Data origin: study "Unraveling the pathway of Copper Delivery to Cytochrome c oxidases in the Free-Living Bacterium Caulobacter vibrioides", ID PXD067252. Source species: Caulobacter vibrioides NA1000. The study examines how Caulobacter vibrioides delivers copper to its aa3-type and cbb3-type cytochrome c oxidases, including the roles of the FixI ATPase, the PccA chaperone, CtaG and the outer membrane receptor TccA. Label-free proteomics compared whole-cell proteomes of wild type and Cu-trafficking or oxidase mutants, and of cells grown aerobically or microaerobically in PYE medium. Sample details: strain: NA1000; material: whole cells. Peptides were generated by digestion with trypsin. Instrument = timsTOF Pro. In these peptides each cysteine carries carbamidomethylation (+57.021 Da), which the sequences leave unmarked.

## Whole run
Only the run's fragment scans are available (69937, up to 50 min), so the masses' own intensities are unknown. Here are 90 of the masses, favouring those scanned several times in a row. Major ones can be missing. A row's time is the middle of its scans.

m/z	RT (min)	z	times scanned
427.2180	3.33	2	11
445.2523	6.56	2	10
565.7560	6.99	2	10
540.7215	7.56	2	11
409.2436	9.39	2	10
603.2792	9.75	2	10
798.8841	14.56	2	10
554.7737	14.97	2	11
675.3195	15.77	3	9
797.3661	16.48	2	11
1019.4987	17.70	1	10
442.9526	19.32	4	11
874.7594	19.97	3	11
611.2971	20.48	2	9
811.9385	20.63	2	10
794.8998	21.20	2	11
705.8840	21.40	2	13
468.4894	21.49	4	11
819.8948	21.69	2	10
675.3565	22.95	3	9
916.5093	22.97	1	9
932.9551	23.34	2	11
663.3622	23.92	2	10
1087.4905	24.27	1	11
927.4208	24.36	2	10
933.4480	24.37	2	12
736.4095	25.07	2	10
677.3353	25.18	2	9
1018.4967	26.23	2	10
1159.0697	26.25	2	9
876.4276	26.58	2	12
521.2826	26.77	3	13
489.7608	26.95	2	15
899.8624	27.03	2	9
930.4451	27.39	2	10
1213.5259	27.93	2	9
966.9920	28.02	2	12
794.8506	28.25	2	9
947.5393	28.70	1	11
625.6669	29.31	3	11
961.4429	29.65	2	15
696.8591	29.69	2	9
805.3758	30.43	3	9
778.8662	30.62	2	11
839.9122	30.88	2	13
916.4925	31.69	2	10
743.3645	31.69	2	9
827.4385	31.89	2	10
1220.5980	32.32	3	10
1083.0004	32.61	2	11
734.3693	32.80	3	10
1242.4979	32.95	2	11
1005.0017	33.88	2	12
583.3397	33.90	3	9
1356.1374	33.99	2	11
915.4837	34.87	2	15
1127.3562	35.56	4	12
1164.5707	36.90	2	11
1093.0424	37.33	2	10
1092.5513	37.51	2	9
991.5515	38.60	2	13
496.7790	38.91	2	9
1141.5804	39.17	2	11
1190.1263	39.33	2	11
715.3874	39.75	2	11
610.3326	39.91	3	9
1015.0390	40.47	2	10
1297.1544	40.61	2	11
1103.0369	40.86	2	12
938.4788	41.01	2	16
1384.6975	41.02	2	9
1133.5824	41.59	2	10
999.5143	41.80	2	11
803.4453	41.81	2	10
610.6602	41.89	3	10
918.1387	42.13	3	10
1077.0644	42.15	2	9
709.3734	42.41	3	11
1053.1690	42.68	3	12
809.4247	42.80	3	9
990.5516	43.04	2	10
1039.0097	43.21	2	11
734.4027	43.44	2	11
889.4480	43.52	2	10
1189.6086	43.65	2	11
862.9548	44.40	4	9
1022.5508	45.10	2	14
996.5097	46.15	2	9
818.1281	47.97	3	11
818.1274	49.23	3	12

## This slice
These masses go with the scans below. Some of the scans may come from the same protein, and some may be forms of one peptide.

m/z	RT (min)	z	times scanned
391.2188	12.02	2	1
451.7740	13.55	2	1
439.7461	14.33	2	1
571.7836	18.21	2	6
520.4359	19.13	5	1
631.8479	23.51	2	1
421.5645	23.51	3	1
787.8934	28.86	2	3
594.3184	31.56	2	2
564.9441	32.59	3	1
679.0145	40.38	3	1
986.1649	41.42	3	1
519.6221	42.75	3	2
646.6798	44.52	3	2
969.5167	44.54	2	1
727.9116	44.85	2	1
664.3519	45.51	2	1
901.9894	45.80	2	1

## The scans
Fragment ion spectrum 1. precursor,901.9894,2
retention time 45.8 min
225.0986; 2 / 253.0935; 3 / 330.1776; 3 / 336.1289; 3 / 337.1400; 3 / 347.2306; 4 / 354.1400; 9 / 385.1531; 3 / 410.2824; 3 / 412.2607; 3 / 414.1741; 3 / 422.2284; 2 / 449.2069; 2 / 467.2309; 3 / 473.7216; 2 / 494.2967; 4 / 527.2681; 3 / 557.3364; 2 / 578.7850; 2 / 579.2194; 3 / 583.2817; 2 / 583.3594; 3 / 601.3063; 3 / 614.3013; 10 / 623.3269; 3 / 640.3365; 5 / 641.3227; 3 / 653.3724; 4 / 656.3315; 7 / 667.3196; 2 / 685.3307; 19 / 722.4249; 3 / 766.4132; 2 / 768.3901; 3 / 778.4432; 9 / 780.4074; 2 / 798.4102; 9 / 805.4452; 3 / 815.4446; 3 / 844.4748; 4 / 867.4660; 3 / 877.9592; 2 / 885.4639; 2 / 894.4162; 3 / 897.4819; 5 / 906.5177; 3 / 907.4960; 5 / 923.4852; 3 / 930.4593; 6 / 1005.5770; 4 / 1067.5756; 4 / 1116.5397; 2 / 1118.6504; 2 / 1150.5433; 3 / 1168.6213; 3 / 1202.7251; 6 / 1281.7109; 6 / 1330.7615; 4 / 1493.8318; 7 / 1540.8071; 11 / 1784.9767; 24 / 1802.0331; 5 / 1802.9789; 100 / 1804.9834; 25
Interpreted peaks: {"225.0986": "a2", "253.0935": "b2", "336.1289": "b3-H2O", "347.2306": "y3", "354.1400": "b3", "449.2069": "b4-H2O", "467.2309": "b4", "494.2967": "y4", "614.3013": "b5", "667.3196": "b6-H2O", "685.3307": "b6", "778.4432": "y8", "780.4074": "b7-H2O", "798.4102": "b7", "844.4748": "y16++", "897.4819": "b8", "906.5177": "y9", "1005.5770": "y10", "1118.6504": "y11", "1802.9789": "parent"}
Peptide call: DHTLFALVQGAVGFVTK (confidence 99%)
Protein: Large ribosomal subunit protein bL27 (rpmA, B8GYX1)

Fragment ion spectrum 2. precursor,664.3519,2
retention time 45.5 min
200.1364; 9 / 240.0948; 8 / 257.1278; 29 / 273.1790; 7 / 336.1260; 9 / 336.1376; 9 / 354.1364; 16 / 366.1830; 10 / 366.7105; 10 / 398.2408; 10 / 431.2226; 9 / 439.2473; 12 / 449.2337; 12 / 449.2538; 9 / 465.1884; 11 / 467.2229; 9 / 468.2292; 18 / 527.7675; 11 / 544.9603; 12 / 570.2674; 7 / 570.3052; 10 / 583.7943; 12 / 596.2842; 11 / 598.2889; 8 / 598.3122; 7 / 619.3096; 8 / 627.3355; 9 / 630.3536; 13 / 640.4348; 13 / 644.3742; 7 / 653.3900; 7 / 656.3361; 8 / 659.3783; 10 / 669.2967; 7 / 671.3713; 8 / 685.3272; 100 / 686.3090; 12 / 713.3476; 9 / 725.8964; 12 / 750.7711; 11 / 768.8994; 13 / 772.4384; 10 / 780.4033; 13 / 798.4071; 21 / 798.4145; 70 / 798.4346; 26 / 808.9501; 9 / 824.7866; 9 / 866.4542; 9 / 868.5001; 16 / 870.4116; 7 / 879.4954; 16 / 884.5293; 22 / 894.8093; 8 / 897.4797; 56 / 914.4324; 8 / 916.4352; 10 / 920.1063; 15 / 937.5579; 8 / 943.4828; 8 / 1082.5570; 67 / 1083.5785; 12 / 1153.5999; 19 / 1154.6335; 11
Relative to scan 1, the neutral mass is about 475.28 Da lighter. Shared peaks include scan 1's b3, b4, b6, b7 and b8.
Interpreted peaks: {"336.1260": "b3-H2O", "354.1364": "b3", "398.2408": "int(LVQG)", "431.2226": "y5", "467.2229": "b4", "596.2842": "b5-H2O", "685.3272": "b6", "780.4033": "b7-H2O", "798.4145": "b7", "897.4797": "b8", "1082.5570": "b10", "1153.5999": "b11"}
Peptide call: DHTLFALVQGAVG (confidence 99%)
Protein: Large ribosomal subunit protein bL27 (rpmA, B8GYX1)

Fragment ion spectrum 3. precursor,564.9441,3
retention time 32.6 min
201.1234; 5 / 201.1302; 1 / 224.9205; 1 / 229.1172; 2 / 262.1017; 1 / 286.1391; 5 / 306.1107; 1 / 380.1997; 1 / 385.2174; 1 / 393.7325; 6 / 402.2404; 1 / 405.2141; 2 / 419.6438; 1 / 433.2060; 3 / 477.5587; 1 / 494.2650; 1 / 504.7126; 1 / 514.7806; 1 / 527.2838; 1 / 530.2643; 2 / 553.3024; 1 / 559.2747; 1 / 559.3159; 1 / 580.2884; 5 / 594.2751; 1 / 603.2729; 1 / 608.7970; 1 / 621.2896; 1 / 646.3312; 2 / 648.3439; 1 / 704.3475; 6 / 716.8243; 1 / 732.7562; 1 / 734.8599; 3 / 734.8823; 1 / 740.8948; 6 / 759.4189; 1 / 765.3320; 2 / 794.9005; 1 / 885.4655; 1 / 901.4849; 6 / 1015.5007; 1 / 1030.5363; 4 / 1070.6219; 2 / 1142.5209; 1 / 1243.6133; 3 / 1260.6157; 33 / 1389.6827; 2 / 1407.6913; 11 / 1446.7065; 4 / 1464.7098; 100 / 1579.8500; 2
Interpreted peaks: {"201.1234": "a2", "229.1172": "b2", "286.1391": "b3", "385.2174": "y3-NH3", "393.7325": "y6++", "402.2404": "y3", "405.2141": "a4", "433.2060": "b4", "559.2747": "parent-NH3+++", "580.2884": "y9++", "704.3475": "y11++", "901.4849": "y7", "1030.5363": "y8", "1260.6157": "y10", "1389.6827": "y11-H2O", "1407.6913": "y11", "1446.7065": "y12-H2O", "1464.7098": "y12"}
Peptide call: DLGFTEEDRVENIR (confidence 99%)
Protein: Multifunctional fusion protein (cysC, A0A0H3C9Q7)

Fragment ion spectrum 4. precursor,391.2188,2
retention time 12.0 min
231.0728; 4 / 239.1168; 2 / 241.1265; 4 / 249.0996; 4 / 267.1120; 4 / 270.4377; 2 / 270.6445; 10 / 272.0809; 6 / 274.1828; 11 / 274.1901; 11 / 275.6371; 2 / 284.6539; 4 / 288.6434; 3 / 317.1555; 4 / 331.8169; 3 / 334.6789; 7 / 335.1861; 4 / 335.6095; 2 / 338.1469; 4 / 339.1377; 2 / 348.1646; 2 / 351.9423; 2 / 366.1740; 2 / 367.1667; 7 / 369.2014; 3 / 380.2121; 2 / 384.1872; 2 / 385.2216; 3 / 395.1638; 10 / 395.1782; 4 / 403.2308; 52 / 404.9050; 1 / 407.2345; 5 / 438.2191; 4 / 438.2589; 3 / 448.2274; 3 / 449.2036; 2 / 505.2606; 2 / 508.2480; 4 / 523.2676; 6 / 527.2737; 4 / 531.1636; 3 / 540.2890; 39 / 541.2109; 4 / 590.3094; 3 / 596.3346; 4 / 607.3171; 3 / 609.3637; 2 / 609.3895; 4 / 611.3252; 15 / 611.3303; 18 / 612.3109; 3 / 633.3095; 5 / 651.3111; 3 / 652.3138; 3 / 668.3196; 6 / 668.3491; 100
Interpreted peaks: {"270.6445": "y4++", "274.1901": "y2", "334.6789": "y6++", "338.1469": "int(AHE)", "385.2216": "y3-H2O", "403.2308": "y3", "508.2480": "b5", "523.2676": "y4-NH3", "540.2890": "y4", "607.3171": "b6", "611.3252": "y5", "651.3111": "y6-NH3", "668.3491": "y6"}
Peptide call: IGAHEVR (confidence 99%)
Protein: histidine kinase (CCNA_03171, A0A0H3CCG2)

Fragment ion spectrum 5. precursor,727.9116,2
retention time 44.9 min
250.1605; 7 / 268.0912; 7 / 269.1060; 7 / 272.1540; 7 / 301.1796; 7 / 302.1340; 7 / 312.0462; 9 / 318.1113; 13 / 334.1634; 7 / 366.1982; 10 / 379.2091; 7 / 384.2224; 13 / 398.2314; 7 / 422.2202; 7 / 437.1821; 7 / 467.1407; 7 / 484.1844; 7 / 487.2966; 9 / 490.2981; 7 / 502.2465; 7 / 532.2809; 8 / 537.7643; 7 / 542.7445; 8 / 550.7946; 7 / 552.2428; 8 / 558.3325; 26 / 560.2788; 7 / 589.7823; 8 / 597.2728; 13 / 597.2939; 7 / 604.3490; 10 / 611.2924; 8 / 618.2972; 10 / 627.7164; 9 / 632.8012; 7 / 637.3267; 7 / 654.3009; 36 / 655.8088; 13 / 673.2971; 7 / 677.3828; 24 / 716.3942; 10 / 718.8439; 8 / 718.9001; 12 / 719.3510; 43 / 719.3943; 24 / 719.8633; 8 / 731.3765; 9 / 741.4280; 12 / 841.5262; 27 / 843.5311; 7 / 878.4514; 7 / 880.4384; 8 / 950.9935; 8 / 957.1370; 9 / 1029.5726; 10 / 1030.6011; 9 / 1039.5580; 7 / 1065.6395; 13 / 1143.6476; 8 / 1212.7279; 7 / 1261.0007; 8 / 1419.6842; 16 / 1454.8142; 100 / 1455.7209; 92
Interpreted peaks: {"487.2966": "y4", "558.3325": "y5", "597.2728": "b6-NH3", "677.3828": "y13++", "718.9001": "parent-H2O++", "719.3943": "parent-NH3++", "841.5262": "y8", "880.4384": "b9-NH3", "1029.5726": "y10", "1143.6476": "y11", "1454.8142": "parent"}
Peptide call: TPLNGMLGLAQALR (confidence 90%)
Protein: histidine kinase (CCNA_03171, A0A0H3CCG2)

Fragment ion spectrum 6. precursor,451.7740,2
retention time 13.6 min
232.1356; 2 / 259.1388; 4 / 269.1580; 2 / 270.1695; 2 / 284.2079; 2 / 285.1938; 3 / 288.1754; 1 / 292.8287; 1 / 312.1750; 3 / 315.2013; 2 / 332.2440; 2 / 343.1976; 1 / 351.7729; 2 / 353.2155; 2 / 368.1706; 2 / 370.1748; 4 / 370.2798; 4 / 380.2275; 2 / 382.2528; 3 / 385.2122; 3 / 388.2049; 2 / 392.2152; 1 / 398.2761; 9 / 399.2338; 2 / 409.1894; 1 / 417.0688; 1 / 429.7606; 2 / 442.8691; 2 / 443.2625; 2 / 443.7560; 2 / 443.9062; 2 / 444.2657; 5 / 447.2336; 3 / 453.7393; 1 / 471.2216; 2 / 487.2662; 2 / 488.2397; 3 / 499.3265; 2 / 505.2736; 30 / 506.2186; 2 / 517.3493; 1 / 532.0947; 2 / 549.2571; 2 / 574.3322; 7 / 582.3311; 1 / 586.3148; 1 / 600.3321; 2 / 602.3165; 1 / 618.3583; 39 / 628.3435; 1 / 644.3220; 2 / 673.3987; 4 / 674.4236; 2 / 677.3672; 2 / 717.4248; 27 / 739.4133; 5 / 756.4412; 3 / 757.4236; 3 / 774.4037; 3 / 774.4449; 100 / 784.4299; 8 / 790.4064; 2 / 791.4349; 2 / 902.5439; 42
Interpreted peaks: {"259.1388": "y2-NH3", "285.1938": "b3", "343.1976": "int(LTQ)", "370.2798": "a4", "398.2761": "b4", "443.2625": "parent-NH3++", "487.2662": "y4-H2O", "488.2397": "y4-NH3", "499.3265": "b5", "505.2736": "y4", "618.3583": "y5", "717.4248": "y6", "756.4412": "y7-H2O", "757.4236": "y7-NH3", "774.4449": "y7", "902.5439": "parent"}
Peptide call: KGVLTQTR (confidence 99%)
Protein: Multifunctional fusion protein (cysC, A0A0H3C9Q7)

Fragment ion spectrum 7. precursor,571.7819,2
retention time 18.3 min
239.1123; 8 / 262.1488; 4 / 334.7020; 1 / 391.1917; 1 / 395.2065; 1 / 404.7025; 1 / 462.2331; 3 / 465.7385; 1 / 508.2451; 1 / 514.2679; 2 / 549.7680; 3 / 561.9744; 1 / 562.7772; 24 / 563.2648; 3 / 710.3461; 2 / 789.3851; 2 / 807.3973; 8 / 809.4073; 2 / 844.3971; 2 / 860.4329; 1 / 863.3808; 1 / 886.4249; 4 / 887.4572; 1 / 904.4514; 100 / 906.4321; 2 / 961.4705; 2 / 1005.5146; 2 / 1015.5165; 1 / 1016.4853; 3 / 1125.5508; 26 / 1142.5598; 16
Interpreted peaks: {"239.1123": "b2", "262.1488": "y2", "391.1917": "y3", "462.2331": "y4", "514.2679": "int(PPFTA)", "562.7772": "parent-H2O++", "563.2648": "parent-NH3++", "710.3461": "y6", "789.3851": "y7-H2O", "807.3973": "y7", "886.4249": "y8-H2O", "904.4514": "y8", "1005.5146": "y9", "1142.5598": "parent"}
Peptide call: HTPPFTAESR (confidence 99%)
Protein: DUF1353 domain-containing protein (CCNA_00582, A0A0H3C5T5)

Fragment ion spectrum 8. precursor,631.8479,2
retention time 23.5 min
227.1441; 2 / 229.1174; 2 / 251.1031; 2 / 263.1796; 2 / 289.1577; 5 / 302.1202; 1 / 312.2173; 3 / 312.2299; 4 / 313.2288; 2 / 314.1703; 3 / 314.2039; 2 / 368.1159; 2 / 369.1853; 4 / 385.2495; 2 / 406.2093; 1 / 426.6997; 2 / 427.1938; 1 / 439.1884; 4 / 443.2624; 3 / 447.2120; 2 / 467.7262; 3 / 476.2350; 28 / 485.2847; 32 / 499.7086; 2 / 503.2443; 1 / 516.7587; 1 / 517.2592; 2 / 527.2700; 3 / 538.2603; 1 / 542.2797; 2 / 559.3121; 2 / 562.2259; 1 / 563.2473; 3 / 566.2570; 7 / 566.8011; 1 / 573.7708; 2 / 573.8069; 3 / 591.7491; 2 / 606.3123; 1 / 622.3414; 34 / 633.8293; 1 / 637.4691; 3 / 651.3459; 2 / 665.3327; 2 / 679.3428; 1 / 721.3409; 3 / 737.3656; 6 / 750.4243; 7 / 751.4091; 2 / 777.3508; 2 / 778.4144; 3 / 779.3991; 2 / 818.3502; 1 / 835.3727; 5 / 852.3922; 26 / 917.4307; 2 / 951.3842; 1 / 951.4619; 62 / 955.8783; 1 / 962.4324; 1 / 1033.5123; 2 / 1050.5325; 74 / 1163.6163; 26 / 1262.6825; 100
Interpreted peaks: {"289.1577": "y2", "312.2299": "b3", "314.1703": "int(VVD)", "369.1853": "y6++", "426.6997": "y7++", "467.7262": "y8-NH3++", "476.2350": "y8++", "485.2847": "y4", "516.7587": "y9-H2O++", "517.2592": "y9-NH3++", "573.8069": "y10-NH3++", "622.3414": "y5", "737.3656": "y6", "778.4144": "b7", "835.3727": "y7-NH3", "852.3922": "y7", "951.4619": "y8", "1033.5123": "y9-NH3", "1050.5325": "y9", "1163.6163": "y10", "1262.6825": "parent"}
Peptide call: VLVVDDHPVNR (confidence 99%)
Protein: histidine kinase (CCNA_03171, A0A0H3CCG2)

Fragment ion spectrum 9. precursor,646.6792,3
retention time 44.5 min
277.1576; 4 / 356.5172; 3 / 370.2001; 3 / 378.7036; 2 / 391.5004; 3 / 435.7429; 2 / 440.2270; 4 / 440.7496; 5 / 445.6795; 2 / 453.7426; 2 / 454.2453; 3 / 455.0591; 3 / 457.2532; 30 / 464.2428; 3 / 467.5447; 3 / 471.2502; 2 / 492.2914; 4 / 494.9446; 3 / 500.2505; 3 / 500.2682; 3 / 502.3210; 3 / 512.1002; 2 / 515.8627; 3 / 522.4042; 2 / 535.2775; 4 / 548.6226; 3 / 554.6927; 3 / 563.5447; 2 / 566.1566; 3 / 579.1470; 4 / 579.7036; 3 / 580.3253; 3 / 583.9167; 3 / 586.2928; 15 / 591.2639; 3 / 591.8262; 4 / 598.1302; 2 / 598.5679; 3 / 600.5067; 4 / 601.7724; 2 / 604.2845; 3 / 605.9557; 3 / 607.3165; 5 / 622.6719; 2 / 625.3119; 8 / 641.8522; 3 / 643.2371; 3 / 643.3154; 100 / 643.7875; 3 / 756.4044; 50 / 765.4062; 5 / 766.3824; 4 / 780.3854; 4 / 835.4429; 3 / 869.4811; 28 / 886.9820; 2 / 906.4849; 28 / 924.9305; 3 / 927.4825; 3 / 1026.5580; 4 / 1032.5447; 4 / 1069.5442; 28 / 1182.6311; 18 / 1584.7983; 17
Interpreted peaks: {"378.7036": "y7++", "440.2270": "y4-NH3", "453.7426": "b8++", "457.2532": "y4", "492.2914": "b5", "535.2775": "b9++", "586.2928": "y5", "591.8262": "b10++", "607.3165": "b6", "625.3119": "y6-H2O", "643.3154": "y6", "756.4044": "y7", "869.4811": "y8", "906.4849": "b8", "1032.5447": "y9", "1069.5442": "b9", "1182.6311": "b10"}
Peptide call: AAVLHDWLYLIGEPGQR (confidence 99%)
Protein: DUF1353 domain-containing protein (CCNA_00582, A0A0H3C5T5)

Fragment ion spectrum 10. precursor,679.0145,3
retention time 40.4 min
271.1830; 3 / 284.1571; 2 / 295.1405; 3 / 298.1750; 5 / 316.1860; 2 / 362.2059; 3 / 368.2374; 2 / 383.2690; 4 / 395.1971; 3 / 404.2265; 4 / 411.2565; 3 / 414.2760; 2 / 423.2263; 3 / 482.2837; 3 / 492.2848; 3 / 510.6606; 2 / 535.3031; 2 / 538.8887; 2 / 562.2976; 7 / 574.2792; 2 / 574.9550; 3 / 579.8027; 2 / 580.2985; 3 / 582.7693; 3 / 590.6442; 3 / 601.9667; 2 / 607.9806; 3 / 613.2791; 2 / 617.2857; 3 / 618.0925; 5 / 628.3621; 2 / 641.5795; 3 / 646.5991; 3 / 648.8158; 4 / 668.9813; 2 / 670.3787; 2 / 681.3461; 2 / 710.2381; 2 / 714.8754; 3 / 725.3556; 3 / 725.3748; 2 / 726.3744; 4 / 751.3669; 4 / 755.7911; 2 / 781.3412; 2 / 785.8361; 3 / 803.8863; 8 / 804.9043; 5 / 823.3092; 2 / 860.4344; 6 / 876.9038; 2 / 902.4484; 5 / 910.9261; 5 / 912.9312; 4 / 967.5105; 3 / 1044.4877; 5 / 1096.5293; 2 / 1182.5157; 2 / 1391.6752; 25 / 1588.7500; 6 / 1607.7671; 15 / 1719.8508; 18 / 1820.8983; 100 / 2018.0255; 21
Interpreted peaks: {"298.1750": "b3-H2O", "316.1860": "b3", "411.2565": "b4-H2O", "562.2976": "y6", "582.7693": "y11-NH3++", "725.3556": "y7", "751.3669": "y14-H2O++", "803.8863": "y15++", "860.4344": "y16++", "902.4484": "y17-NH3++", "967.5105": "y18++", "1044.4877": "y10", "1391.6752": "y13", "1588.7500": "y15-H2O", "1719.8508": "y16", "1820.8983": "y17"}
Peptide call: TLTLSQPLHFGDYGGMGLK (confidence 90%)
Protein: PiuB-family transmembrane transporter (CCNA_03022, A0A0H3CDQ3)

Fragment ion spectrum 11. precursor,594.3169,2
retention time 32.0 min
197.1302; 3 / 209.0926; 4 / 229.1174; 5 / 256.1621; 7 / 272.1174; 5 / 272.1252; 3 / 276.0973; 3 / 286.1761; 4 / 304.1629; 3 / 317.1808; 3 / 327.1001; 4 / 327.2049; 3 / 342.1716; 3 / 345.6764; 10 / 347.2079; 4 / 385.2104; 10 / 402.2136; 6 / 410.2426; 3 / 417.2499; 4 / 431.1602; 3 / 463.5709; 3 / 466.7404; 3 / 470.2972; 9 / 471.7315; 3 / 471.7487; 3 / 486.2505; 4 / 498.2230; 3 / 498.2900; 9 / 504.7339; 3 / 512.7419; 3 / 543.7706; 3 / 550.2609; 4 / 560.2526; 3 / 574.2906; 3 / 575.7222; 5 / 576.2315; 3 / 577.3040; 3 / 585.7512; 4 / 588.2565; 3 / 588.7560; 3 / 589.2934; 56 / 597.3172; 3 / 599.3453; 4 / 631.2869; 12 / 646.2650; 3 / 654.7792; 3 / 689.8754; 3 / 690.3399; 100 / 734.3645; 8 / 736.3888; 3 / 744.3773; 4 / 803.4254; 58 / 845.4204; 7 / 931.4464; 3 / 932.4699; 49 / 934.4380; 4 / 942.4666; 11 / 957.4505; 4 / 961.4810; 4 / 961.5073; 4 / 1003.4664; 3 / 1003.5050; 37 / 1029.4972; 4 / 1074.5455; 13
Interpreted peaks: {"229.1174": "int(DL)", "256.1621": "b3", "272.1252": "int(AAE)", "304.1629": "y2", "345.6764": "y6++", "385.2104": "b4", "402.2136": "y7++", "417.2499": "y3", "466.7404": "y8++", "470.2972": "a5", "498.2900": "b5", "589.2934": "y5", "599.3453": "b6", "690.3399": "y6", "803.4254": "y7", "932.4699": "y8", "1003.5050": "y9", "1074.5455": "y10"}
Peptide call: LAAELTGDLER (confidence 99%)
Protein: histidine kinase (CCNA_03171, A0A0H3CCG2)

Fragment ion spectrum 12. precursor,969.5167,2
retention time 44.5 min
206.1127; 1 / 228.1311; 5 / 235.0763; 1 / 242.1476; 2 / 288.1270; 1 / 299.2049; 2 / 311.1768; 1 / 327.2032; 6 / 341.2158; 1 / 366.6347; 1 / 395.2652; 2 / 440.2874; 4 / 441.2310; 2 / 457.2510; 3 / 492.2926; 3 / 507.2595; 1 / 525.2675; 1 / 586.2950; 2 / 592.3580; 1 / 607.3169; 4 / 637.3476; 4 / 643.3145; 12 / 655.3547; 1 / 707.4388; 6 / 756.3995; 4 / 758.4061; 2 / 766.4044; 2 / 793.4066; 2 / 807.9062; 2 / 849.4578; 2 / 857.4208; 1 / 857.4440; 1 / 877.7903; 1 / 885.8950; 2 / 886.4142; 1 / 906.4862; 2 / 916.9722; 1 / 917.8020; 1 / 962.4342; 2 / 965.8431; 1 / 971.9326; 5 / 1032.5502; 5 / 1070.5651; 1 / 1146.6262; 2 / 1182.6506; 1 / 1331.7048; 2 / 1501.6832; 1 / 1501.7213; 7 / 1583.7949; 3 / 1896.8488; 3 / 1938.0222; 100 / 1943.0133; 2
The same neutral mass as scan 9, at another charge and at about the same time. Recurring here: scan 9's b6, b8, b10, y4, y5, y6, y7 and y9.
Interpreted peaks: {"242.1476": "b3", "457.2510": "y4", "492.2926": "b5", "586.2950": "y5", "607.3169": "b6", "643.3145": "y6", "756.3995": "y7", "793.4066": "b7", "906.4862": "b8", "1032.5502": "y9", "1182.6506": "b10", "1331.7048": "y11", "1583.7949": "y13", "1938.0222": "parent"}
Peptide call: AAVLHDWLYLIGEPGQR (confidence 99%)
Protein: DUF1353 domain-containing protein (CCNA_00582, A0A0H3C5T5)

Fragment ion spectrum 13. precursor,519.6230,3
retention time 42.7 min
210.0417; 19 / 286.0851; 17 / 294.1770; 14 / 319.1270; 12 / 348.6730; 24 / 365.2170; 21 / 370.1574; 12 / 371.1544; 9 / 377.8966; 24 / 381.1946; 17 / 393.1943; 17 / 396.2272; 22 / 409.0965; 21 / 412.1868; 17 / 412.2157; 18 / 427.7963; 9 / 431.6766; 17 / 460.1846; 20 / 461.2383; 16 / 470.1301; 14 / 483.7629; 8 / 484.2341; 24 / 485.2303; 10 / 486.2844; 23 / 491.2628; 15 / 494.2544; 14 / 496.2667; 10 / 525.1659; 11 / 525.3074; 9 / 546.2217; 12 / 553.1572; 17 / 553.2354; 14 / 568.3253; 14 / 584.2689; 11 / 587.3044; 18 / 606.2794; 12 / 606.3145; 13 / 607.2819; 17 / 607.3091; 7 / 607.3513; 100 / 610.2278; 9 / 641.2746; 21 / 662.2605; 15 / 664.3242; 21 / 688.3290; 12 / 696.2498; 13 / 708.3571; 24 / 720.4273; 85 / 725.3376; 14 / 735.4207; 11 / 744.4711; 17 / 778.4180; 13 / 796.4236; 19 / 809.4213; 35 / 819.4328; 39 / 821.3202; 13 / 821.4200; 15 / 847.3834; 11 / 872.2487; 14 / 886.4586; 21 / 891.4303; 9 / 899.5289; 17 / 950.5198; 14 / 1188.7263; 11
Interpreted peaks: {"294.1770": "y2", "365.2170": "y3", "370.1574": "b3", "461.2383": "int(IEAF)", "494.2544": "y4", "607.3513": "y5", "720.4273": "y6", "819.4328": "b8-H2O", "950.5198": "b9"}
Peptide call: MTHIGPSILIEAFK (confidence 90%)
Protein: HTH/XRE-family transcriptional regulator (CCNA_02800, A0A0H3CA09)

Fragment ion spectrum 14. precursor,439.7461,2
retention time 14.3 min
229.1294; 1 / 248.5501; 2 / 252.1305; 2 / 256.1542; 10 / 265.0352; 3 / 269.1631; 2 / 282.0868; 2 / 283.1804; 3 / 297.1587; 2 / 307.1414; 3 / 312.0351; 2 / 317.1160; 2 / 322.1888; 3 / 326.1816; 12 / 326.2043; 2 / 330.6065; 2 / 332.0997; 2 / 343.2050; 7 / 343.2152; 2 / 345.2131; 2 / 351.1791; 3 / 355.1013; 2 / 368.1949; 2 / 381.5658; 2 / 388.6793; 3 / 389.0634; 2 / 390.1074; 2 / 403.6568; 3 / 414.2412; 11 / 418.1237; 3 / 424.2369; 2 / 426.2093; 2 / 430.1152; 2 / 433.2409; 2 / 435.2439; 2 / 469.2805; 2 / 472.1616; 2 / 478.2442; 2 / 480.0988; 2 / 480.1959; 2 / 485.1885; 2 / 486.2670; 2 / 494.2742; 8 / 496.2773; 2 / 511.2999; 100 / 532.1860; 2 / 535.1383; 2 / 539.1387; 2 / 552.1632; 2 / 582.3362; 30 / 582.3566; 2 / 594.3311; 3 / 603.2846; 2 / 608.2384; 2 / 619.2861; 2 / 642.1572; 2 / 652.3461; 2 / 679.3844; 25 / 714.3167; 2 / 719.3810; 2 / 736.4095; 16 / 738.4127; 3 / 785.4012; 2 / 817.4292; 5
Interpreted peaks: {"229.1294": "y2-NH3", "256.1542": "y5++", "269.1631": "a4", "297.1587": "b4", "326.1816": "y3-NH3", "343.2050": "y3", "368.1949": "b5", "414.2412": "y4", "494.2742": "y5-NH3", "511.2999": "y5", "582.3362": "y6", "679.3844": "y7", "719.3810": "y8-NH3", "736.4095": "y8"}
Peptide call: AAGPAPAPAR (confidence 99%)
Protein: Acid phosphatase (CCNA_00363, A0A0H3C548)

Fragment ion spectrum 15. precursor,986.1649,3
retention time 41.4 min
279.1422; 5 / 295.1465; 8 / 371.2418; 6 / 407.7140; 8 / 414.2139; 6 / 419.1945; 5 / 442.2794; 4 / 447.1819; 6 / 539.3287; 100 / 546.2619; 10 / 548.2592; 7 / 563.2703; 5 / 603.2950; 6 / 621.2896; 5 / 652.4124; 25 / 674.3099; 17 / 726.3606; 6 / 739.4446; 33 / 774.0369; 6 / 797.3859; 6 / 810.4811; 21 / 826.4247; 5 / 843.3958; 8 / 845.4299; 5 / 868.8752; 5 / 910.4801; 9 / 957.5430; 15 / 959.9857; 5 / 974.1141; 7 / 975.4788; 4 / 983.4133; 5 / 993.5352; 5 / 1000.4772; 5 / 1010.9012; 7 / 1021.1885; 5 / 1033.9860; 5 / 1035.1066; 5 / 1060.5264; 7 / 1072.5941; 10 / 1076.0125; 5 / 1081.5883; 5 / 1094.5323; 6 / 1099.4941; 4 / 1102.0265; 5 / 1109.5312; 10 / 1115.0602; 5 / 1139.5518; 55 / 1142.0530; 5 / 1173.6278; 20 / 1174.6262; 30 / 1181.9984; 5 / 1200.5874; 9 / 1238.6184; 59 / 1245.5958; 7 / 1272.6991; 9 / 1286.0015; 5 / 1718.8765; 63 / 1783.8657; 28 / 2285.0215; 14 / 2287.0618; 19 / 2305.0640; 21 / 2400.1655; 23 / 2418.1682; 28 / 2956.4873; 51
Interpreted peaks: {"371.2418": "y3", "414.2139": "b3", "442.2794": "y4", "539.3287": "y5", "652.4124": "y6", "726.3606": "b7", "739.4446": "y7", "797.3859": "b8", "810.4811": "y8", "957.5430": "y9", "1000.4772": "b19++", "1072.5941": "y10", "1109.5312": "b21++", "1139.5518": "b11", "1173.6278": "y11", "1200.5874": "b23-H2O++", "1238.6184": "b12", "1272.6991": "y12", "1718.8765": "y16", "1783.8657": "b17", "2287.0618": "b22-H2O", "2305.0640": "b22", "2400.1655": "b23-H2O", "2418.1682": "b23", "2956.4873": "parent"}
Peptide call: YIHPASGAQVDVPEGYVTDFASIPAPVR (confidence 99%)
Protein: DUF1353 domain-containing protein (CCNA_00582, A0A0H3C5T5)

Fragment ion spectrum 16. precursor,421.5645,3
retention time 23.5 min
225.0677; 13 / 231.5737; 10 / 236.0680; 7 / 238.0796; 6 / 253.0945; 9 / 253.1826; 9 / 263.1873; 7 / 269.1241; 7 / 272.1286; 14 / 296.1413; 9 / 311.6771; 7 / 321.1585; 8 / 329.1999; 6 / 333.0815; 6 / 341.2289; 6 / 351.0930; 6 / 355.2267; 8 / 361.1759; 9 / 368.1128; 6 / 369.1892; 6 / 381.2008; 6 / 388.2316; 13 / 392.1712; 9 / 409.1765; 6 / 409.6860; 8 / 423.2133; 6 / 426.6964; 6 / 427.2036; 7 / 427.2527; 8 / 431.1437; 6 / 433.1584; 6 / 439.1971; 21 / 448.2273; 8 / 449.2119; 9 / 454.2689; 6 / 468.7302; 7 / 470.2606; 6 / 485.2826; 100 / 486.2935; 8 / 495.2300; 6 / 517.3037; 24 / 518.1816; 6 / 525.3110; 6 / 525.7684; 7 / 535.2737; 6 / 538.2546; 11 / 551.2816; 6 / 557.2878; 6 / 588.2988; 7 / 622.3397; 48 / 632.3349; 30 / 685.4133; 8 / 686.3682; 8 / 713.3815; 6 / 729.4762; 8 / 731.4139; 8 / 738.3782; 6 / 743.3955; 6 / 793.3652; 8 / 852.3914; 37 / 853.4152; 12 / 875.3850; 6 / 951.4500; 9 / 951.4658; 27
Same neutral mass as scan 8, at another charge and at about the same time. Shared peaks include that scan's y4, y5, y6++, y7, y7++ and y8.
Interpreted peaks: {"311.6771": "y5++", "369.1892": "y6++", "388.2316": "y3", "426.6964": "y7++", "427.2527": "int(LVVD)", "448.2273": "int(HPVN)", "449.2119": "int(DHPV)", "485.2826": "y4", "525.7684": "y9++", "622.3397": "y5", "852.3914": "y7", "951.4658": "y8"}
Peptide call: VLVVDDHPVNR (confidence 99%)
Protein: histidine kinase (CCNA_03171, A0A0H3CCG2)

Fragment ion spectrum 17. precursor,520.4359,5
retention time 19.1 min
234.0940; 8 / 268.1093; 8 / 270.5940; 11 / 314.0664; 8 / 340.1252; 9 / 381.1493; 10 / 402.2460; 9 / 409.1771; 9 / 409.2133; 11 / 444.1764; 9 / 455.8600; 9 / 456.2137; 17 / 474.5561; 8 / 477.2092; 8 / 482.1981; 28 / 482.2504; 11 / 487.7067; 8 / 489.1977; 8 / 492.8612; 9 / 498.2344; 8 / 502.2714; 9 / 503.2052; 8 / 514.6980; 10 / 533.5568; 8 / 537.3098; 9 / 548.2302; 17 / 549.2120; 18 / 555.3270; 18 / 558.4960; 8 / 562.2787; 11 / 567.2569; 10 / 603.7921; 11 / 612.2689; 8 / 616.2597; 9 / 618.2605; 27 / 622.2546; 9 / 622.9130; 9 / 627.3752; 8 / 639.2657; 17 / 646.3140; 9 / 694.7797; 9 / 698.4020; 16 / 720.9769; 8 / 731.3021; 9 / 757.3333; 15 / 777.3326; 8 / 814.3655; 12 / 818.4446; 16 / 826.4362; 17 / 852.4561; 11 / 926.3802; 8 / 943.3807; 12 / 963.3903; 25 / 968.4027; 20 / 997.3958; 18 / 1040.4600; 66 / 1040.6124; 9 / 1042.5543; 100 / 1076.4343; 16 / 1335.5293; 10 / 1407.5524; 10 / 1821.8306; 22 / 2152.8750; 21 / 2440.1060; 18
Interpreted peaks: {"482.2504": "y9++", "537.3098": "y5-H2O", "555.3270": "y5", "603.7921": "y12++", "622.2546": "b7-H2O", "777.3326": "b8", "826.4362": "y8", "1821.8306": "y17", "2440.1060": "y23"}
Peptide call: SAASHDAHPHDEHGDAHEAAHGTLK (confidence 90%)
Protein: Cytochrome bo(3) ubiquinol oxidase subunit 4 (qoxD, A0A0H3C7K0)

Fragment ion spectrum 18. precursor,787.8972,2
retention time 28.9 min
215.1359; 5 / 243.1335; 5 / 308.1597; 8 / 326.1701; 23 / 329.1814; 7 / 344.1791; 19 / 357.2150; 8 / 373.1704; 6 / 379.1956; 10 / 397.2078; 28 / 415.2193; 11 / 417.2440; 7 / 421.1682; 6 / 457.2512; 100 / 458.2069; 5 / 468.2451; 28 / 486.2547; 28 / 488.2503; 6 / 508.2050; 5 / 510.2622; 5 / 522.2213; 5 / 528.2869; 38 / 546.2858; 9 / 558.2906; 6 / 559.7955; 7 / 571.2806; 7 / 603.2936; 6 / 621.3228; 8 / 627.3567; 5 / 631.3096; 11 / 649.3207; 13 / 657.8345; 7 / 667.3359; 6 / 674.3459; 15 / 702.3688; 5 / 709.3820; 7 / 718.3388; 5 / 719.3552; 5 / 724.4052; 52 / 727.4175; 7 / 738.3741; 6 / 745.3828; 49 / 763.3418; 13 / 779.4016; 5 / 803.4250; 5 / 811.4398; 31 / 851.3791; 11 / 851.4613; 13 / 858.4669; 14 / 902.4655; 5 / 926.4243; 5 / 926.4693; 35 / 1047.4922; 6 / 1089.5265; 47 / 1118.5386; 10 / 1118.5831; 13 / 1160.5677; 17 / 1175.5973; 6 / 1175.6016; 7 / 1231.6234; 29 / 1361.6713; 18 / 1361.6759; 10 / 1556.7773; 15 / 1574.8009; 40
Interpreted peaks: {"215.1359": "a2", "243.1335": "b2", "326.1701": "b3-H2O", "344.1791": "b3", "357.2150": "int(LTAA)", "397.2078": "b4-H2O", "415.2193": "b4", "421.1682": "int(AAYD)", "457.2512": "y4", "468.2451": "b5-H2O", "486.2547": "b5", "528.2869": "y5", "621.3228": "a6", "627.3567": "y6", "631.3096": "b6-H2O", "649.3207": "b6", "657.8345": "y13-H2O++", "724.4052": "y7", "811.4398": "y8", "851.3791": "b8", "926.4693": "y9", "1047.4922": "b10", "1089.5265": "y10", "1118.5386": "b11", "1160.5677": "y11", "1231.6234": "y12"}
Peptide call: ELTAAYDSPVAPGQR (confidence 99%)
Protein: PiuB-family transmembrane transporter (CCNA_03022, A0A0H3CDQ3)
Probably co-isolated: TLEGGPYIAQEAQAK/2 at m/z 788.40, with y4 417.2440, y5 546.2858, y6 674.3459, b7 718.3388, y7 745.3828, y8 858.4669, b9 902.4655, y10 1118.5831, y11 1175.6016, y13 1361.6713

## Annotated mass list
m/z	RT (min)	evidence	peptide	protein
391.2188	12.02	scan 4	IGAHEVR	histidine kinase (A0A0H3CCG2)
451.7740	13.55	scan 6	KGVLTQTR	cysC
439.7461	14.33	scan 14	AAGPAPAPAR	Acid phosphatase (A0A0H3C548)
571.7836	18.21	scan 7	HTPPFTAESR	DUF1353 domain-containing protein (A0A0H3C5T5)
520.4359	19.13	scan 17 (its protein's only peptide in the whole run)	SAASHDAHPHDEHGDAHEAAHGTLK	qoxD (rests on one peptide)
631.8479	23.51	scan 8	VLVVDDHPVNR	histidine kinase (A0A0H3CCG2)
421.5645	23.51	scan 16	VLVVDDHPVNR	histidine kinase (A0A0H3CCG2)
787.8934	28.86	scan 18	ELTAAYDSPVAPGQR	PiuB-family transmembrane transporter (A0A0H3CDQ3)
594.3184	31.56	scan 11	LAAELTGDLER	histidine kinase (A0A0H3CCG2)
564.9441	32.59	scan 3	DLGFTEEDRVENIR	cysC
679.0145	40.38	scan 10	TLTLSQPLHFGDYGGMGLK	PiuB-family transmembrane transporter (A0A0H3CDQ3)
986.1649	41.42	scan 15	YIHPASGAQVDVPEGYVTDFASIPAPVR	DUF1353 domain-containing protein (A0A0H3C5T5)
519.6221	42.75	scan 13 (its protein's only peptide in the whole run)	MTHIGPSILIEAFK	HTH/XRE-family transcriptional regulator (A0A0H3CA09) (rests on one peptide)
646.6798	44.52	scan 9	AAVLHDWLYLIGEPGQR	DUF1353 domain-containing protein (A0A0H3C5T5)
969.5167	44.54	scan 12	AAVLHDWLYLIGEPGQR	DUF1353 domain-containing protein (A0A0H3C5T5)
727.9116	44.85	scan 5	TPLNGMLGLAQALR	histidine kinase (A0A0H3CCG2)
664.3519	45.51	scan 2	DHTLFALVQGAVG	rpmA
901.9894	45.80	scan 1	DHTLFALVQGAVGFVTK	rpmA

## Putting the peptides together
- Scans 1 and 2: 2 peptides of Large ribosomal subunit protein bL27 (rpmA, B8GYX1). These scans cover residues 56-72 of its 89 residues.
- Scans 3 and 6: 2 peptides of Multifunctional fusion protein (cysC, A0A0H3C9Q7). These scans cover residues 139-146 and 506-519 of its 635 residues.
- Scans 4, 5, 8, 11 and 16: 4 peptides of histidine kinase (CCNA_03171, A0A0H3CCG2). These scans cover residues 38-44, 168-178, 478-491 and 720-730 of its 850 residues.
- Scans 7, 9, 12 and 15: 3 peptides of DUF1353 domain-containing protein (CCNA_00582, A0A0H3C5T5). These scans cover residues 50-77, 89-105 and 161-170 of its 185 residues.
- Scans 10 and 18: 2 peptides of PiuB-family transmembrane transporter (CCNA_03022, A0A0H3CDQ3). These scans cover residues 259-273 and 347-365 of its 394 residues.